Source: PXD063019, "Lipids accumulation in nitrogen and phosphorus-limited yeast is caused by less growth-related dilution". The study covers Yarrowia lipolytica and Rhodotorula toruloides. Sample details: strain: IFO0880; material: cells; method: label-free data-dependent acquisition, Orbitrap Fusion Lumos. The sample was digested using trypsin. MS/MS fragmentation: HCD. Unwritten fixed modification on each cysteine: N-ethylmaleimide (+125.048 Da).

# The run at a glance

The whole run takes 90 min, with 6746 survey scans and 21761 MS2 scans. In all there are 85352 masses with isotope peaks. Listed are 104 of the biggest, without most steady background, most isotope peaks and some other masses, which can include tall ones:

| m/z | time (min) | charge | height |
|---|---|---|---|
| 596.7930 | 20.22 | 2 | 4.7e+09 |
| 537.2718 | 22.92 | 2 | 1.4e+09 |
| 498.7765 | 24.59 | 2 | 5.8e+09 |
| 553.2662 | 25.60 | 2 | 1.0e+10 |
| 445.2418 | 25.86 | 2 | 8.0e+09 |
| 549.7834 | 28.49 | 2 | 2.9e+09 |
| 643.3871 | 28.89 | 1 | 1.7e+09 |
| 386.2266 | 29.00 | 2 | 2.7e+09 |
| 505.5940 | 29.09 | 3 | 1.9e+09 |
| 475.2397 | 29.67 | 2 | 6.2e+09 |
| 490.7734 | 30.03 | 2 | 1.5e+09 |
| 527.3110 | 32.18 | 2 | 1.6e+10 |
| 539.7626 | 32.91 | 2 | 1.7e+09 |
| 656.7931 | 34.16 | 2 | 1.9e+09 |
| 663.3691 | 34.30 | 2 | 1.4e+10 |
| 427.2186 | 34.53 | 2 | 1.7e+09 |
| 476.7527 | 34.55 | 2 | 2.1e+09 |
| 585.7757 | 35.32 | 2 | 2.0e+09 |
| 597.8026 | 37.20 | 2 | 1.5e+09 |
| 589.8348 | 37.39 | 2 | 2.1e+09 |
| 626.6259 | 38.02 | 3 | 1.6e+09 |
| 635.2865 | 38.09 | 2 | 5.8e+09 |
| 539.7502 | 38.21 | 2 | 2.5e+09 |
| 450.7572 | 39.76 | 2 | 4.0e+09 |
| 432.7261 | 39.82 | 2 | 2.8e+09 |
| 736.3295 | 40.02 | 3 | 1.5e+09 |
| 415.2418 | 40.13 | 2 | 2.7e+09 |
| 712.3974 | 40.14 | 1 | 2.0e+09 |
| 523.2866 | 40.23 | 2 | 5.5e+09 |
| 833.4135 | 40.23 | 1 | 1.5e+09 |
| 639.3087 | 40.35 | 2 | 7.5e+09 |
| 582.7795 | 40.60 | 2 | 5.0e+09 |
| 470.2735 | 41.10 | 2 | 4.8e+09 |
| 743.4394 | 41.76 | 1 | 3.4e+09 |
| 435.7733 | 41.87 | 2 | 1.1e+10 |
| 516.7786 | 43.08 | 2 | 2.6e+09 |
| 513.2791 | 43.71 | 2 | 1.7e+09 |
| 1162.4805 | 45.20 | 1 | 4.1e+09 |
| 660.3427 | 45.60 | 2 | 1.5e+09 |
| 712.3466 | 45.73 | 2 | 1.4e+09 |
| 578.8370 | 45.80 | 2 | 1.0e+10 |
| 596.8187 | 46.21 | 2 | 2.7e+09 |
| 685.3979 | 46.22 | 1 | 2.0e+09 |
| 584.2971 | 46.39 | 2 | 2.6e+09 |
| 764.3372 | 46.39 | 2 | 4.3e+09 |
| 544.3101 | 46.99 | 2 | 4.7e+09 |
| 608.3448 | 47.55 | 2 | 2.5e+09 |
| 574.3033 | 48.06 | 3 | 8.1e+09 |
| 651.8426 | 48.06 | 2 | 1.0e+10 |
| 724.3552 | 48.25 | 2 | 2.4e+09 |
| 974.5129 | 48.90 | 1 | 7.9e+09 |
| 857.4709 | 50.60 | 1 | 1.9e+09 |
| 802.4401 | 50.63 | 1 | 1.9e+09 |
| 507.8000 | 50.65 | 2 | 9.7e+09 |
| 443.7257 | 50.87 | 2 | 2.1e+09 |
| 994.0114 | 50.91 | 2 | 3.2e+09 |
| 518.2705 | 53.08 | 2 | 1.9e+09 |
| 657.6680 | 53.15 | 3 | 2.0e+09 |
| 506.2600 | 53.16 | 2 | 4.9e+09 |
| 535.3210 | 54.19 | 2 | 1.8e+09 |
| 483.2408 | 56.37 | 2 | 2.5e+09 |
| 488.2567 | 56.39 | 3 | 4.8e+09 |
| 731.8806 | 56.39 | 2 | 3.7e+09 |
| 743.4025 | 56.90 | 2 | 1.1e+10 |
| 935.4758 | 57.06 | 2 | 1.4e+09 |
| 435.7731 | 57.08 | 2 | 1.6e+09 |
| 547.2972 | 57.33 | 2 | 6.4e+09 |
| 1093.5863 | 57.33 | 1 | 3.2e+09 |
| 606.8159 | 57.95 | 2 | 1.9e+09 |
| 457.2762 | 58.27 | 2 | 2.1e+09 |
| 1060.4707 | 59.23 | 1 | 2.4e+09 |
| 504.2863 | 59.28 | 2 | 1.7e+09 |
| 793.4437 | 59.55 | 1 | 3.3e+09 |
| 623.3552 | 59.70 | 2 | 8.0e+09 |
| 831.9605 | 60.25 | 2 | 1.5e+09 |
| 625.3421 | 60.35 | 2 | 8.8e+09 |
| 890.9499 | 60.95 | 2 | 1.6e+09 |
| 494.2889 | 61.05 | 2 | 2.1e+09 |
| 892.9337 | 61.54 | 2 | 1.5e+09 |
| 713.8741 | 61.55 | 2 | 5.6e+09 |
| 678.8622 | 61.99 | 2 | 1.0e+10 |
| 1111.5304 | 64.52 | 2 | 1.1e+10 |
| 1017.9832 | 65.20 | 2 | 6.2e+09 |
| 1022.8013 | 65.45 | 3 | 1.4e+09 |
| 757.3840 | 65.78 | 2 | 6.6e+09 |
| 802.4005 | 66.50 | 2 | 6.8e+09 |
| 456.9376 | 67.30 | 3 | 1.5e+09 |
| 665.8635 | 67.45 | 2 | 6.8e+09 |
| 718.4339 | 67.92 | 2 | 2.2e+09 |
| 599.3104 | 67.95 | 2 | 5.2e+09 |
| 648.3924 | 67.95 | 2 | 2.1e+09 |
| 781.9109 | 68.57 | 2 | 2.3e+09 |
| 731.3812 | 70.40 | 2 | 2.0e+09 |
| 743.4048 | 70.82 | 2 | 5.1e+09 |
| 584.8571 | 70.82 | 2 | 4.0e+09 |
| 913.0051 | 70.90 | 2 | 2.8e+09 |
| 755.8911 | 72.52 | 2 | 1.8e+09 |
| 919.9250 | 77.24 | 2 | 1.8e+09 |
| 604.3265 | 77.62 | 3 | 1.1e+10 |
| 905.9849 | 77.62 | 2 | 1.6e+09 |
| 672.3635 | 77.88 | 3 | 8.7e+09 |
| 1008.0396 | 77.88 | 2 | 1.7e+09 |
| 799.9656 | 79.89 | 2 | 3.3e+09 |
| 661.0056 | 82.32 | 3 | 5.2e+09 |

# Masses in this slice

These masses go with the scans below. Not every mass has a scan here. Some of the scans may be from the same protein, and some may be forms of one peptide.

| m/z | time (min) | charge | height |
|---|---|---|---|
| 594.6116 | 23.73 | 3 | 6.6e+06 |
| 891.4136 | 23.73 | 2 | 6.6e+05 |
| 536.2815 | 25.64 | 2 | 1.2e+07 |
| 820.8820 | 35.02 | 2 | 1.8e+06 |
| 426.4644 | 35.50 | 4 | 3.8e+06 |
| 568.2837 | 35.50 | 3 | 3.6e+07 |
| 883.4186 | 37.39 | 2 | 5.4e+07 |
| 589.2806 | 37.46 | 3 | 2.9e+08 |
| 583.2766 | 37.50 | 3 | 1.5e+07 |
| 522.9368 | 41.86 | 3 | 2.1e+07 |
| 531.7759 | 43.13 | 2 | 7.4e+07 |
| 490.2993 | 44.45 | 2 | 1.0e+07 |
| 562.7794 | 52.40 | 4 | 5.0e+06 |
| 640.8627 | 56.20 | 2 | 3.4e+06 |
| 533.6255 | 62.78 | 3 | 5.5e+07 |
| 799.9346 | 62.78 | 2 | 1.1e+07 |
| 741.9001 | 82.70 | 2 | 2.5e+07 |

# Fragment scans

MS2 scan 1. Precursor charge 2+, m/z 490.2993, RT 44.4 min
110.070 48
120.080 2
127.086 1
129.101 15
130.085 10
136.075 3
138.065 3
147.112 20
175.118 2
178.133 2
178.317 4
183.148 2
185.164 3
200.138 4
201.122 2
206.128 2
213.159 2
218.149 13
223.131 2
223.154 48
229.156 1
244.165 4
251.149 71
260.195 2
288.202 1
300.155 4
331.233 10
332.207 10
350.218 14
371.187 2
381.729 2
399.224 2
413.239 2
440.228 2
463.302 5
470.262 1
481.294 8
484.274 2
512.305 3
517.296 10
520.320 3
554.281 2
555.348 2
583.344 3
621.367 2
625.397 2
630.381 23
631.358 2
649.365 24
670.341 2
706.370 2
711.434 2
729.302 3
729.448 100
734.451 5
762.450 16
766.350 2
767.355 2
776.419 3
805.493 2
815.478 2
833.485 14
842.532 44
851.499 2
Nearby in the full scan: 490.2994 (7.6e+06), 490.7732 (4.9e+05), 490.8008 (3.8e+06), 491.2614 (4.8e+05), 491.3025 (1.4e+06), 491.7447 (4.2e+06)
Call: HLVLGELAK - 0.99
Assigned peaks:
110.070 48 immonium H
120.080 2 unknown
127.086 1 unknown
129.101 15 y1-H2O
130.085 10 y1-NH3
136.075 3 unknown
138.065 3 unknown
147.112 20 y1
175.118 2 unknown
178.133 2 unknown
178.317 4 unknown
183.148 2 unknown
185.164 3 internal LV-CO
200.138 4 y2-H2O
201.122 2 y2-NH3
206.128 2 unknown
213.159 2 internal LV
218.149 13 y2
223.131 2 unknown
223.154 48 a2
229.156 1 unknown
244.165 4 unknown
251.149 71 b2
260.195 2 unknown
288.202 1 unknown
300.155 4 internal LGE
331.233 10 y3
332.207 10 b3-H2O
350.218 14 b3
371.187 2 unknown
381.729 2 b7²⁺
399.224 2 internal VLGE
413.239 2 internal LGEL
440.228 2 unknown
463.302 5 b4
470.262 1 unknown
481.294 8 p-H2O²⁺
484.274 2 unknown
512.305 3 unknown
517.296 10 y5
520.320 3 b5
554.281 2 unknown
555.348 2 unknown
583.344 3 unknown
621.367 2 a6
625.397 2 unknown
630.381 23 y6
631.358 2 b6-H2O
649.365 24 b6
670.341 2 unknown
706.370 2 unknown
711.434 2 y7-H2O
729.302 3 unknown
729.448 100 y7
734.451 5 a7
762.450 16 b7
766.350 2 unknown
767.355 2 unknown
776.419 3 unknown
805.493 2 a8
815.478 2 b8-H2O
833.485 14 b8
842.532 44 y8
851.499 2 unknown

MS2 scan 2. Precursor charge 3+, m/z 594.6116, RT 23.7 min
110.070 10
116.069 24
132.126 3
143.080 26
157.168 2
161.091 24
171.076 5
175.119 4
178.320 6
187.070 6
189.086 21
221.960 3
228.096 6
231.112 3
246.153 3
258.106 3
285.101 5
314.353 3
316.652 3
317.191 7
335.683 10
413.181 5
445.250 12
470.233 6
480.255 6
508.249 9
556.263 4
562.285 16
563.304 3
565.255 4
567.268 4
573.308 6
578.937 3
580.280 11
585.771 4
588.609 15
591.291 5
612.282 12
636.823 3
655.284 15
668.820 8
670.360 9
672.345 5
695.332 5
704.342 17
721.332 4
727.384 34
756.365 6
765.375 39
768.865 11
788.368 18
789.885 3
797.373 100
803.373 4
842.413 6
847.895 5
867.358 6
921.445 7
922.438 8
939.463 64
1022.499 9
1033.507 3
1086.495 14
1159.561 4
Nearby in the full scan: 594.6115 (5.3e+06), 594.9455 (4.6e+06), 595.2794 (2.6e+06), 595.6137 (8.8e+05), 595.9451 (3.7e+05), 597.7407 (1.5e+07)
Call: STGEALHM[Oxidation]PDGPQQAAR - 0.99
Assigned peaks:
110.070 10 immonium H
116.069 24 unknown
132.126 3 unknown
143.080 26 internal AA
157.168 2 unknown
161.091 24 a2
171.076 5 b2-H2O
175.119 4 y1
178.320 6 unknown
187.070 6 internal GE
189.086 21 b2
221.960 3 unknown
228.096 6 b3-H2O
231.112 3 unknown
246.153 3 y2
258.106 3 internal GEA
285.101 5 internal HM[Oxidation]
314.353 3 unknown
316.652 3 unknown
317.191 7 y3
335.683 10 y6²⁺
413.181 5 b8-H2O²⁺
445.250 12 y4
470.233 6 y9²⁺
480.255 6 unknown
508.249 9 unknown
556.263 4 unknown
562.285 16 unknown
563.304 3 unknown
565.255 4 unknown
567.268 4 unknown
573.308 6 y5
578.937 3 unknown
580.280 11 y11-CH4SO²⁺
585.771 4 unknown
588.609 15 p-H2O³⁺
591.291 5 unknown
612.282 12 y11²⁺
636.823 3 y12-CH4SO²⁺
655.284 15 unknown
668.820 8 y12²⁺
670.360 9 y6
672.345 5 y13-CH4SO²⁺
695.332 5 y13-H2O²⁺
704.342 17 y13²⁺
721.332 4 unknown
727.384 34 y7
756.365 6 unknown
765.375 39 y15-CH4SO²⁺
768.865 11 y14²⁺
788.368 18 y15-H2O²⁺
789.885 3 unknown
797.373 100 y15²⁺
803.373 4 unknown
842.413 6 y8
847.895 5 y16²⁺
867.358 6 unknown
921.445 7 y9-H2O
922.438 8 y9-NH3
939.463 64 y9
1022.499 9 y10-CH4SO
1033.507 3 unknown
1086.495 14 y10
1159.561 4 y11-CH4SO

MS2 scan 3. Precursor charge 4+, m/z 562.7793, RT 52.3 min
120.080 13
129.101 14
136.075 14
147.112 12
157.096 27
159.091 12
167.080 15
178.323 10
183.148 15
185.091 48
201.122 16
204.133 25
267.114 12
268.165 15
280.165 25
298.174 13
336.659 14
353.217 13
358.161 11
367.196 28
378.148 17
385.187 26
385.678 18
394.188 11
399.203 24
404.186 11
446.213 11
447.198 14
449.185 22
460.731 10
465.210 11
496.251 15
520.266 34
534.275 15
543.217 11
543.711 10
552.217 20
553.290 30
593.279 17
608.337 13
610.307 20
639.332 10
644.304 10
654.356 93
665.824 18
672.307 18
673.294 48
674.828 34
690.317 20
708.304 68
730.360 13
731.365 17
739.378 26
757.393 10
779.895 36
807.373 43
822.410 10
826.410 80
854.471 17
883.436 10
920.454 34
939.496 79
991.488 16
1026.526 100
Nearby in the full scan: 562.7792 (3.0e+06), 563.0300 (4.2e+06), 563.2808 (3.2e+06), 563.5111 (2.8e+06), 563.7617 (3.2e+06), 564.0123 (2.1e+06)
Call: QPHTPEPIEDLALVN[Deamidated]GHHDK - 0.99
Assigned peaks:
120.080 13 unknown
129.101 14 y1-H2O
136.075 14 unknown
147.112 12 y1
157.096 27 unknown
159.091 12 unknown
167.080 15 unknown
178.323 10 unknown
183.148 15 unknown
185.091 48 unknown
201.122 16 unknown
204.133 25 unknown
267.114 12 unknown
268.165 15 unknown
280.165 25 unknown
298.174 13 unknown
336.659 14 b6-H2O²⁺
353.217 13 unknown
358.161 11 internal IED
367.196 28 unknown
378.148 17 unknown
385.187 26 b7-H2O²⁺
385.678 18 b7-NH3²⁺
394.188 11 b7²⁺
399.203 24 y3
404.186 11 y7²⁺
446.213 11 b4-H2O
447.198 14 b4-NH3
449.185 22 unknown
460.731 10 y8²⁺
465.210 11 internal HTPE
496.251 15 y9²⁺
520.266 34 y14³⁺
534.275 15 unknown
543.217 11 unknown
543.711 10 unknown
552.217 20 unknown
553.290 30 unknown
593.279 17 y5
608.337 13 unknown
610.307 20 y11²⁺
639.332 10 internal PIEDLA
644.304 10 unknown
654.356 93 unknown
665.824 18 y12-H2O²⁺
672.307 18 b6-H2O
673.294 48 b6-NH3
674.828 34 y12²⁺
690.317 20 b6
708.304 68 y6
730.360 13 unknown
731.365 17 y13²⁺
739.378 26 unknown
757.393 10 unknown
779.895 36 y14²⁺
807.373 43 y7
822.410 10 unknown
826.410 80 unknown
854.471 17 unknown
883.436 10 b8-NH3
920.454 34 y8
939.496 79 unknown
991.488 16 y9
1026.526 100 unknown

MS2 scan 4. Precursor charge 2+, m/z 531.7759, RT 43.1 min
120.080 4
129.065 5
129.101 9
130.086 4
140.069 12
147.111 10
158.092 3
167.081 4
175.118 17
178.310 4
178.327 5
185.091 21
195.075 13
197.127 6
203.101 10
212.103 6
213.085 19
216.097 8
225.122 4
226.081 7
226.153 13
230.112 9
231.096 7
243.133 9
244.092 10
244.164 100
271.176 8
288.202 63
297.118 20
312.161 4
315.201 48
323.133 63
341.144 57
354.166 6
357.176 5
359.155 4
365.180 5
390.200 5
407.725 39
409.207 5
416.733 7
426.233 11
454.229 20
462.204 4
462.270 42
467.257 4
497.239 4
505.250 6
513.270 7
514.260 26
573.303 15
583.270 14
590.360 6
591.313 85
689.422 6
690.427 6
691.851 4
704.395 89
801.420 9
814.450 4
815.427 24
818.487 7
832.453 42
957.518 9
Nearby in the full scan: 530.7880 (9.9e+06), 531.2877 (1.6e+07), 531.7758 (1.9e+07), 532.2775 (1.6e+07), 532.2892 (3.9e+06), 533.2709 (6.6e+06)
Call: ETQLEFAPK - 0.50 / ETQIEFAPK - 0.50
The I/L forms fit the peaks equally well.
Assigned peaks for the first candidate:
120.080 4 immonium F
129.065 5 unknown
129.101 9 y1-H2O
130.086 4 y1-NH3
140.069 12 unknown
147.111 10 y1
158.092 3 unknown
167.081 4 unknown
175.118 17 unknown
178.310 4 unknown
178.327 5 unknown
185.091 21 unknown
195.075 13 unknown
197.127 6 unknown
203.101 10 a2
212.103 6 internal TQ-H2O
213.085 19 b2-H2O
216.097 8 unknown
225.122 4 internal LE-H2O
226.081 7 unknown
226.153 13 y2-H2O
230.112 9 internal TQ
231.096 7 b2
243.133 9 internal LE
244.092 10 unknown
244.164 100 y2
271.176 8 unknown
288.202 63 unknown
297.118 20 unknown
312.161 4 unknown
315.201 48 y3
323.133 63 unknown
341.144 57 b3-H2O
354.166 6 unknown
357.176 5 unknown
359.155 4 b3
365.180 5 unknown
390.200 5 internal LEF
407.725 39 y7-H2O²⁺
409.207 5 unknown
416.733 7 y7²⁺
426.233 11 unknown
454.229 20 b4-H2O
462.204 4 unknown
462.270 42 y4
467.257 4 y8²⁺
497.239 4 unknown
505.250 6 unknown
513.270 7 unknown
514.260 26 unknown
573.303 15 y5-H2O
583.270 14 b5-H2O
590.360 6 unknown
591.313 85 y5
689.422 6 unknown
690.427 6 unknown
691.851 4 unknown
704.395 89 y6
801.420 9 unknown
814.450 4 y7-H2O
815.427 24 y7-NH3
818.487 7 unknown
832.453 42 y7
957.518 9 unknown

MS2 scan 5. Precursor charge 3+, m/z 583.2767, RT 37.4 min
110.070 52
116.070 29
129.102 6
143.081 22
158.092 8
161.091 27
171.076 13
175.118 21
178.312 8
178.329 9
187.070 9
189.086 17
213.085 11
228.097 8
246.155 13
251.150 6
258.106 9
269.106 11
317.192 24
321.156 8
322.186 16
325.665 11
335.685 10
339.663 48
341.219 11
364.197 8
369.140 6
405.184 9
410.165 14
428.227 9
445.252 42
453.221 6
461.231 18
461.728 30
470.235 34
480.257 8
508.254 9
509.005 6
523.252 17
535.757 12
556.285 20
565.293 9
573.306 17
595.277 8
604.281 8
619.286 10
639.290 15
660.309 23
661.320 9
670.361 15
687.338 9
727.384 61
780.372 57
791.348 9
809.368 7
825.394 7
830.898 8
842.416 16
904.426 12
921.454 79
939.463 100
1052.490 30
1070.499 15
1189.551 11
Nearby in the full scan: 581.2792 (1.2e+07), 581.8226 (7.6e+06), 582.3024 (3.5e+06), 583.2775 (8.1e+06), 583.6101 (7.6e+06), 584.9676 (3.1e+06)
Relative to scan 2, the neutral mass is about 34.00 Da lighter. The peaks in common include scan 2's y4, y5, y6, y6²⁺, y7, y8, y9 and y9²⁺. Shifted by that mass, divided by the ion's charge: scan 2's y15²⁺ to 780.372, y16²⁺ to 830.898.
Call: STGE[Dehydrated]ALHMPDGPQQAAR - 0.60
Assigned peaks:
110.070 52 immonium H
116.070 29 unknown
129.102 6 unknown
143.081 22 internal AA
158.092 8 y1-NH3
161.091 27 a2
171.076 13 b2-H2O
175.118 21 y1
178.312 8 unknown
178.329 9 unknown
187.070 9 unknown
189.086 17 b2
213.085 11 internal PD
228.097 8 b3-H2O
246.155 13 y2
251.150 6 internal LH
258.106 9 unknown
269.106 11 internal HM
317.192 24 y3
321.156 8 unknown
322.186 16 internal ALH
325.665 11 unknown
335.685 10 y6²⁺
339.663 48 b7²⁺
341.219 11 unknown
364.197 8 y7²⁺
369.140 6 unknown
405.184 9 b8²⁺
410.165 14 b5-H2O
428.227 9 y4-NH3
445.252 42 y4
453.221 6 unknown
461.231 18 y9-H2O²⁺
461.728 30 y9-NH3²⁺
470.235 34 y9²⁺
480.257 8 unknown
508.254 9 unknown
509.005 6 unknown
523.252 17 b6-H2O
535.757 12 y10²⁺
556.285 20 y5-NH3
565.293 9 unknown
573.306 17 y5
595.277 8 y11-H2O²⁺
604.281 8 y11²⁺
619.286 10 unknown
639.290 15 unknown
660.309 23 b7-H2O
661.320 9 unknown
670.361 15 y6
687.338 9 y13-H2O²⁺
727.384 61 y7
780.372 57 y15²⁺
791.348 9 b8-H2O
809.368 7 b8
825.394 7 y8-NH3
830.898 8 y16²⁺
842.416 16 y8
904.426 12 unknown
921.454 79 y9-H2O
939.463 100 y9
1052.490 30 y10-H2O
1070.499 15 y10
1189.551 11 y11-H2O

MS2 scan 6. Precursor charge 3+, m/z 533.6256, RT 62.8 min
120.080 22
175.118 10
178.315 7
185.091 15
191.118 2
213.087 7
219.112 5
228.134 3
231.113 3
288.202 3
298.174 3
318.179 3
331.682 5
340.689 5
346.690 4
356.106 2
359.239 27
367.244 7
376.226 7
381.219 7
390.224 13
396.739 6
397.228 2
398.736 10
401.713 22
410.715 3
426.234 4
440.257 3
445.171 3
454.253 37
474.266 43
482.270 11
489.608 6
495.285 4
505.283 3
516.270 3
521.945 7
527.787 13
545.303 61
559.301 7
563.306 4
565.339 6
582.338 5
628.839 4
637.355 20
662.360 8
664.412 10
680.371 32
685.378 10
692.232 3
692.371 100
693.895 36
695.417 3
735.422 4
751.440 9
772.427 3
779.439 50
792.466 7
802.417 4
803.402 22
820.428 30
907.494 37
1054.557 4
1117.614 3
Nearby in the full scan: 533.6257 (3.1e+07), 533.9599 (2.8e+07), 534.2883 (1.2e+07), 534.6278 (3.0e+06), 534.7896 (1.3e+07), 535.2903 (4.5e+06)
Call: DPLRPTVQFADAIR - 0.99
Assigned peaks:
120.080 22 immonium F
175.118 10 y1
178.315 7 unknown
185.091 15 a2
191.118 2 internal FA-CO
213.087 7 b2
219.112 5 internal FA
228.134 3 internal VQ
231.113 3 unknown
288.202 3 y2
298.174 3 a3
318.179 3 unknown
331.682 5 b6-H2O²⁺
340.689 5 b6²⁺
346.690 4 y6²⁺
356.106 2 unknown
359.239 27 y3
367.244 7 internal PLR
376.226 7 unknown
381.219 7 b7-H2O²⁺
390.224 13 b7²⁺
396.739 6 unknown
397.228 2 unknown
398.736 10 unknown
401.713 22 y7-H2O²⁺
410.715 3 y7²⁺
426.234 4 internal PTVQ
440.257 3 unknown
445.171 3 unknown
454.253 37 b8²⁺
474.266 43 y4
482.270 11 b4
489.608 6 unknown
495.285 4 y13³⁺
505.283 3 unknown
516.270 3 unknown
521.945 7 unknown
527.787 13 b9²⁺
545.303 61 y5
559.301 7 y10²⁺
563.306 4 b10²⁺
565.339 6 unknown
582.338 5 unknown
628.839 4 y11-NH3²⁺
637.355 20 y11²⁺
662.360 8 b6-H2O
664.412 10 internal PLRPTV
680.371 32 b6
685.378 10 y12-NH3²⁺
692.232 3 unknown
692.371 100 y6
693.895 36 y12²⁺
695.417 3 unknown
735.422 4 unknown
751.440 9 a7
772.427 3 unknown
779.439 50 b7
792.466 7 unknown
802.417 4 y7-H2O
803.402 22 y7-NH3
820.428 30 y7
907.494 37 b8
1054.557 4 b9
1117.614 3 unknown

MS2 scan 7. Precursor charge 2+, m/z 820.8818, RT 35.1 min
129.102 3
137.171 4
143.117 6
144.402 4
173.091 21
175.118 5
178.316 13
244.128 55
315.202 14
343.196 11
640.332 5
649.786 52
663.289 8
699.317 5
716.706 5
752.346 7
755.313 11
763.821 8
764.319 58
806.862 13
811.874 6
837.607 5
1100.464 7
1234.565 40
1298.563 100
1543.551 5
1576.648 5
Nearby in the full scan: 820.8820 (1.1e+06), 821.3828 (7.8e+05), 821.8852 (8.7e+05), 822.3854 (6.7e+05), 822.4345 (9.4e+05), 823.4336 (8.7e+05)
Call: TAAVPTSNM[Oxidation]YGEEVR - 0.90
Assigned peaks:
129.102 3 unknown
137.171 4 unknown
143.117 6 unknown
144.402 4 unknown
173.091 21 b2
175.118 5 y1
178.316 13 unknown
244.128 55 b3
315.202 14 a4
343.196 11 b4
640.332 5 unknown
649.786 52 y11²⁺
663.289 8 unknown
699.317 5 y12²⁺
716.706 5 unknown
752.346 7 y6
755.313 11 unknown
763.821 8 unknown
764.319 58 unknown
806.862 13 unknown
811.874 6 p-H2O²⁺
837.607 5 unknown
1100.464 7 y9
1234.565 40 y11-CH4SO
1298.563 100 y11
1543.551 5 unknown
1576.648 5 unknown

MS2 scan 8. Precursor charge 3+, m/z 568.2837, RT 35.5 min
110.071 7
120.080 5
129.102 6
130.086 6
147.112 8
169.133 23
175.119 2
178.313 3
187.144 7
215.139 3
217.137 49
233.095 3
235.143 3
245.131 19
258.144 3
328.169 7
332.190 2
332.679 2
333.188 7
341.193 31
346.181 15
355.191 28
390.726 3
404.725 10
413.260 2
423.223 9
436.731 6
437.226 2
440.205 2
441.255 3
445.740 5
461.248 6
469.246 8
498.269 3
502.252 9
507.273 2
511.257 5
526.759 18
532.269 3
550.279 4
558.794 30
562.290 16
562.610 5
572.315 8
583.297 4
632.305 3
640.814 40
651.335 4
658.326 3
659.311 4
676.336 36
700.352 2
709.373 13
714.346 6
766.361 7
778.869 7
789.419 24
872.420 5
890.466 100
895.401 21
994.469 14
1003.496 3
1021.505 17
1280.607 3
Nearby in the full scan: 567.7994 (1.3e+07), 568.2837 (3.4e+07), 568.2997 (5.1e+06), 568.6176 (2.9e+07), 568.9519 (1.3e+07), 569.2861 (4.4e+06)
Call: LRTNSHVEDIDFEK - 0.99
Assigned peaks:
110.071 7 immonium H
120.080 5 immonium F
129.102 6 y1-H2O
130.086 6 y1-NH3
147.112 8 y1
169.133 23 unknown
175.119 2 unknown
178.313 3 unknown
187.144 7 unknown
215.139 3 unknown
217.137 49 unknown
233.095 3 unknown
235.143 3 unknown
245.131 19 unknown
258.144 3 y2-H2O
328.169 7 unknown
332.190 2 unknown
332.679 2 unknown
333.188 7 unknown
341.193 31 unknown
346.181 15 b6-H2O²⁺
355.191 28 b6²⁺
390.726 3 unknown
404.725 10 b7²⁺
413.260 2 unknown
423.223 9 y3
436.731 6 unknown
437.226 2 unknown
440.205 2 unknown
441.255 3 unknown
445.740 5 unknown
461.248 6 unknown
469.246 8 b8²⁺
498.269 3 unknown
502.252 9 unknown
507.273 2 unknown
511.257 5 unknown
526.759 18 b9²⁺
532.269 3 unknown
550.279 4 unknown
558.794 30 unknown
562.290 16 unknown
562.610 5 p-NH3³⁺
572.315 8 b5
583.297 4 b10²⁺
632.305 3 b11-NH3²⁺
640.814 40 b11²⁺
651.335 4 y5
658.326 3 unknown
659.311 4 unknown
676.336 36 unknown
700.352 2 unknown
709.373 13 b6
714.346 6 b12²⁺
766.361 7 y6
778.869 7 b13²⁺
789.419 24 unknown
872.420 5 unknown
890.466 100 unknown
895.401 21 y7
994.469 14 y8
1003.496 3 unknown
1021.505 17 unknown
1280.607 3 unknown

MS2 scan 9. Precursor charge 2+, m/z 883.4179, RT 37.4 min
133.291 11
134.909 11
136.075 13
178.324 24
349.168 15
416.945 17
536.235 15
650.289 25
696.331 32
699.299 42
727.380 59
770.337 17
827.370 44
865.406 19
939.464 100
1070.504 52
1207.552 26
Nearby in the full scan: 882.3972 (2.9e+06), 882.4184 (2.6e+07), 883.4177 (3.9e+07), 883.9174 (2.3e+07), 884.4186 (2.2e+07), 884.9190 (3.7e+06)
Against scan 2, this peptide measures about 15.99 Da lighter. Recurring here: scan 2's y7 and y9. Moved by the same mass: scan 2's y10 to 1070.504.
Call: STGEALHMPDGPQQAAR - 0.90
Assigned peaks:
133.291 11 unknown
134.909 11 unknown
136.075 13 unknown
178.324 24 unknown
349.168 15 unknown
416.945 17 unknown
536.235 15 unknown
650.289 25 unknown
696.331 32 b7
699.299 42 unknown
727.380 59 y7
770.337 17 unknown
827.370 44 b8
865.406 19 unknown
939.464 100 y9
1070.504 52 y10
1207.552 26 y11

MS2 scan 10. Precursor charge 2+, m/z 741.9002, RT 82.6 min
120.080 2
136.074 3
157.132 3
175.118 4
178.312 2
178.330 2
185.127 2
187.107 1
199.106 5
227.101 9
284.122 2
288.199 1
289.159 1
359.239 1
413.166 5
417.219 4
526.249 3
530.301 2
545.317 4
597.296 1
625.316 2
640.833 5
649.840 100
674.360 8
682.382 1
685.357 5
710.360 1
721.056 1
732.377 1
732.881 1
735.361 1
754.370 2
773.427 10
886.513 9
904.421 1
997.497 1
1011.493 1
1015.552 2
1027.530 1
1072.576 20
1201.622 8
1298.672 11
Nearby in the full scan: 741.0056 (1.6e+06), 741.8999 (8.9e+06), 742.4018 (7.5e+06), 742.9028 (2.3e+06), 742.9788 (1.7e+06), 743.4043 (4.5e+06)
Call: LAPEGELVEWALR - 0.99
Assigned peaks:
120.080 2 unknown
136.074 3 unknown
157.132 3 a2
175.118 4 y1
178.312 2 unknown
178.330 2 unknown
185.127 2 b2
187.107 1 unknown
199.106 5 internal PE-CO
227.101 9 internal PE
284.122 2 internal PEG
288.199 1 y2
289.159 1 unknown
359.239 1 y3
413.166 5 internal PEGE
417.219 4 unknown
526.249 3 internal PEGEL
530.301 2 unknown
545.317 4 y4
597.296 1 unknown
625.316 2 internal PEGELV
640.833 5 y11-H2O²⁺
649.840 100 y11²⁺
674.360 8 y5
682.382 1 unknown
685.357 5 y12²⁺
710.360 1 unknown
721.056 1 unknown
732.377 1 unknown
732.881 1 unknown
735.361 1 unknown
754.370 2 unknown
773.427 10 y6
886.513 9 y7
904.421 1 unknown
997.497 1 unknown
1011.493 1 unknown
1015.552 2 y8
1027.530 1 unknown
1072.576 20 y9
1201.622 8 y10
1298.672 11 y11

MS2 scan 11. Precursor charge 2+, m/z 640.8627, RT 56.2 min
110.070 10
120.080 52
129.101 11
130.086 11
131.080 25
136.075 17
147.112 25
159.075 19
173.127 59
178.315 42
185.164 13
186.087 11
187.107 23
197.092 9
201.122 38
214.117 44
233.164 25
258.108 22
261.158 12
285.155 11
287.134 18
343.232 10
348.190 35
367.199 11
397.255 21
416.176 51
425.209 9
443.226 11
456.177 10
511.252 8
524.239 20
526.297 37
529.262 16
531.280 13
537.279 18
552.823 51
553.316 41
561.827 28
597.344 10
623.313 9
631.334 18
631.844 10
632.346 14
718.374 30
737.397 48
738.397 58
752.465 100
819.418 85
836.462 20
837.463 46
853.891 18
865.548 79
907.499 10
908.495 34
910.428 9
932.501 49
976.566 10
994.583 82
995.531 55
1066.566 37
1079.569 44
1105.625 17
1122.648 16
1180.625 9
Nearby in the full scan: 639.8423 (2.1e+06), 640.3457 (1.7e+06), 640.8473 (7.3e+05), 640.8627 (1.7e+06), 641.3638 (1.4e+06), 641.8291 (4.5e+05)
Call: SAQEILLEHLK - 0.99
Assigned peaks:
110.070 10 immonium H
120.080 52 unknown
129.101 11 y1-H2O
130.086 11 y1-NH3
131.080 25 a2
136.075 17 unknown
147.112 25 y1
159.075 19 b2
173.127 59 unknown
178.315 42 unknown
185.164 13 unknown
186.087 11 unknown
187.107 23 unknown
197.092 9 unknown
201.122 38 unknown
214.117 44 unknown
233.164 25 unknown
258.108 22 internal QE
261.158 12 unknown
285.155 11 unknown
287.134 18 b3
343.232 10 unknown
348.190 35 unknown
367.199 11 unknown
397.255 21 y3
416.176 51 b4
425.209 9 unknown
443.226 11 unknown
456.177 10 unknown
511.252 8 b5-H2O
524.239 20 unknown
526.297 37 y4
529.262 16 b5
531.280 13 unknown
537.279 18 unknown
552.823 51 y9-H2O²⁺
553.316 41 y9-NH3²⁺
561.827 28 y9²⁺
597.344 10 y10²⁺
623.313 9 unknown
631.334 18 unknown
631.844 10 unknown
632.346 14 p-NH3²⁺
718.374 30 unknown
737.397 48 unknown
738.397 58 b7-NH3
752.465 100 y6
819.418 85 unknown
836.462 20 unknown
837.463 46 unknown
853.891 18 unknown
865.548 79 y7
907.499 10 unknown
908.495 34 unknown
910.428 9 unknown
932.501 49 unknown
976.566 10 unknown
994.583 82 y8
995.531 55 unknown
1066.566 37 unknown
1079.569 44 unknown
1105.625 17 y9-NH3
1122.648 16 y9
1180.625 9 unknown
Probable second peptide in the scan: VNASAVSLFQSR/2 at m/z 639.84, with b2 214.117, b3 285.155, b5 443.226, y4 537.279, y7 836.462, y8 907.499

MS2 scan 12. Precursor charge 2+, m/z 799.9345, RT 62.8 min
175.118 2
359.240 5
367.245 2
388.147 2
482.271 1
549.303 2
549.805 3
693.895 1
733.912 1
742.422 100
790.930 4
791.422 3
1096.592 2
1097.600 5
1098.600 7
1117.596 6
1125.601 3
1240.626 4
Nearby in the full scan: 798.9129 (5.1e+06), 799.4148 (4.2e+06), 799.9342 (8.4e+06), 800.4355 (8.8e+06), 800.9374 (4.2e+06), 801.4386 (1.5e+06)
Same neutral mass as scan 6, in a different charge state and at about the same time. Shared peaks include that scan's b4, y1, y3 and y12²⁺.
Call: DPLRPTVQFADAIR - 0.90
Assigned peaks:
175.118 2 y1
359.240 5 y3
367.245 2 internal PLR
388.147 2 unknown
482.271 1 b4
549.303 2 unknown
549.805 3 unknown
693.895 1 y12²⁺
733.912 1 y13-NH3²⁺
742.422 100 y13²⁺
790.930 4 p-H2O²⁺
791.422 3 p-NH3²⁺
1096.592 2 unknown
1097.600 5 a10
1098.600 7 unknown
1117.596 6 y10
1125.601 3 b10
1240.626 4 b11

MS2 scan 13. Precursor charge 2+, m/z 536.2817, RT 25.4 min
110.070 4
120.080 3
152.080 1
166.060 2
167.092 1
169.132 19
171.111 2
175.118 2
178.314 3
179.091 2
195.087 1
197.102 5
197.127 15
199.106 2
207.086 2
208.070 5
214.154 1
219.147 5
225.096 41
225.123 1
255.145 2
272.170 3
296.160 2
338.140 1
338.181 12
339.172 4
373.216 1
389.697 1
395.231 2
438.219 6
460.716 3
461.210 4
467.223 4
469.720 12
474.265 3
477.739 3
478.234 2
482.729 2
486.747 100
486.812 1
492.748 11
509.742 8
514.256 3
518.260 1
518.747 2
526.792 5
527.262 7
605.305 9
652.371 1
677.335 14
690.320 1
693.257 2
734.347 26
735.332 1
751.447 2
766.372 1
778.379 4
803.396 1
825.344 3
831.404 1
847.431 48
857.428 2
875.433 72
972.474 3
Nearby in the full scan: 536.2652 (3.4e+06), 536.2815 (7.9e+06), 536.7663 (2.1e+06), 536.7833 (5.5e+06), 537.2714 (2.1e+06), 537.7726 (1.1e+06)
Call: VPPTPQYNR - 0.75
Assigned peaks:
110.070 4 unknown
120.080 3 unknown
152.080 1 unknown
166.060 2 unknown
167.092 1 unknown
169.132 19 a2
171.111 2 internal PT-CO
175.118 2 y1
178.314 3 unknown
179.091 2 unknown
195.087 1 unknown
197.102 5 unknown
197.127 15 b2
199.106 2 internal PT
207.086 2 unknown
208.070 5 unknown
214.154 1 unknown
219.147 5 unknown
225.096 41 unknown
225.123 1 unknown
255.145 2 unknown
272.170 3 unknown
296.160 2 internal PPT
338.140 1 unknown
338.181 12 unknown
339.172 4 y5²⁺
373.216 1 unknown
389.697 1 y6²⁺
395.231 2 b4
438.219 6 y7²⁺
460.716 3 unknown
461.210 4 unknown
467.223 4 unknown
469.720 12 unknown
474.265 3 b5-H2O
477.739 3 y8-H2O²⁺
478.234 2 y8-NH3²⁺
482.729 2 unknown
486.747 100 y8²⁺
486.812 1 unknown
492.748 11 unknown
509.742 8 unknown
514.256 3 unknown
518.260 1 unknown
518.747 2 unknown
526.792 5 unknown
527.262 7 unknown
605.305 9 unknown
652.371 1 unknown
677.335 14 y5
690.320 1 unknown
693.257 2 unknown
734.347 26 unknown
735.332 1 unknown
751.447 2 unknown
766.372 1 b7-NH3
778.379 4 y6
803.396 1 unknown
825.344 3 unknown
831.404 1 unknown
847.431 48 unknown
857.428 2 y7-H2O
875.433 72 y7
972.474 3 y8
Probable second peptide in the scan: SHLEMTTPR/2 at m/z 536.27, with b2 225.096, y2 272.170, b3 338.181, y3 373.216, b4 467.223, y5 605.305, y6 734.347, y7 847.431

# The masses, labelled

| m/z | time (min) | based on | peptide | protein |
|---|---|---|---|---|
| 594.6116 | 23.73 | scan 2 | STGEALHM[Oxidation]PDGPQQAAR | FAD-binding domain-containing protein (A0A2T0A0D9) |
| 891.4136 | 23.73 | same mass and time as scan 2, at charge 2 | STGEALHM[Oxidation]PDGPQQAAR | FAD-binding domain-containing protein (A0A2T0A0D9) |
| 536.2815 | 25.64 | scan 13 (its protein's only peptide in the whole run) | VPPTPQYNR (uncertain) | Proteophosphoglycan ppg4 (A0A2T0A9C5), if the peptide is right (rests on one peptide) |
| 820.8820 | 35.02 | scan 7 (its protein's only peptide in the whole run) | TAAVPTSNM[Oxidation]YGEEVR | Golgi phosphoprotein 3 family protein (A0A511KIX2) (rests on one peptide) |
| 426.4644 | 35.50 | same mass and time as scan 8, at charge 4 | LRTNSHVEDIDFEK | FAD-binding domain-containing protein (A0A2T0A0D9) |
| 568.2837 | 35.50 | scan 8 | LRTNSHVEDIDFEK | FAD-binding domain-containing protein (A0A2T0A0D9) |
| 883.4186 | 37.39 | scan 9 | STGEALHMPDGPQQAAR | FAD-binding domain-containing protein (A0A2T0A0D9) |
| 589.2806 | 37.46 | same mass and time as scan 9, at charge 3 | STGEALHMPDGPQQAAR | FAD-binding domain-containing protein (A0A2T0A0D9) |
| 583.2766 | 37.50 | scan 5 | STGE[Dehydrated]ALHMPDGPQQAAR (uncertain) | FAD-binding domain-containing protein (A0A2T0A0D9), if the peptide is right |
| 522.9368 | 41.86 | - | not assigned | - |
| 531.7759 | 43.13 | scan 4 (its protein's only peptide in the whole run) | ETQLEFAPK (I or L uncertain) | Translation initiation factor 3 N-terminal domain-containing protein (A0A2T0A3D3) (rests on one peptide) |
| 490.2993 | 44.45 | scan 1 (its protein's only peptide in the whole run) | HLVLGELAK | BY PROTMAP: gi|472587554|gb|EMS25050.1| optic atrophy 3-like family protein [Rhodosporidium toruloides NP11] gi|647398602|emb|CDR42649.1| RHTO0S07e02564g1_1 [Rhodosporidium toruloides] (A0A0K3CKT2) (rests on one peptide) |
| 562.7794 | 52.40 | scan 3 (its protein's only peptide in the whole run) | QPHTPEPIEDLALVN[Deamidated]GHHDK | Conserved oligomeric Golgi complex subunit 8 (A0A0K3CQW9) (rests on one peptide) |
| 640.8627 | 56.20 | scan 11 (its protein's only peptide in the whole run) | SAQEILLEHLK | BY PROTMAP: gi|472584899|gb|EMS22474.1| transcription regulator [Rhodosporidium toruloides NP11] gi|647400966|emb|CDR46857.1| RHTO0S13e02608g1_1 [Rhodosporidium toruloides] (A0A0K3CQM7) (rests on one peptide) |
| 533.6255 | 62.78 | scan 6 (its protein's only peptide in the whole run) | DPLRPTVQFADAIR | Uncharacterized protein (A0A511KH12) (rests on one peptide) |
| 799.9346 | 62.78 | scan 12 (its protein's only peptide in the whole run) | DPLRPTVQFADAIR | Uncharacterized protein (A0A511KH12) (rests on one peptide) |
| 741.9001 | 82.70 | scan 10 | LAPEGELVEWALR | FAD-binding domain-containing protein (A0A2T0A0D9) |

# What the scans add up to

- Scans 2, 8, 9 and 10: 3 peptides of FAD-binding domain-containing protein (AAT19DRAFT_10338, A0A2T0A0D9). These scans cover residues 142-155, 291-303 and 381-397 of its 439 residues. Scan 5 may belong here too.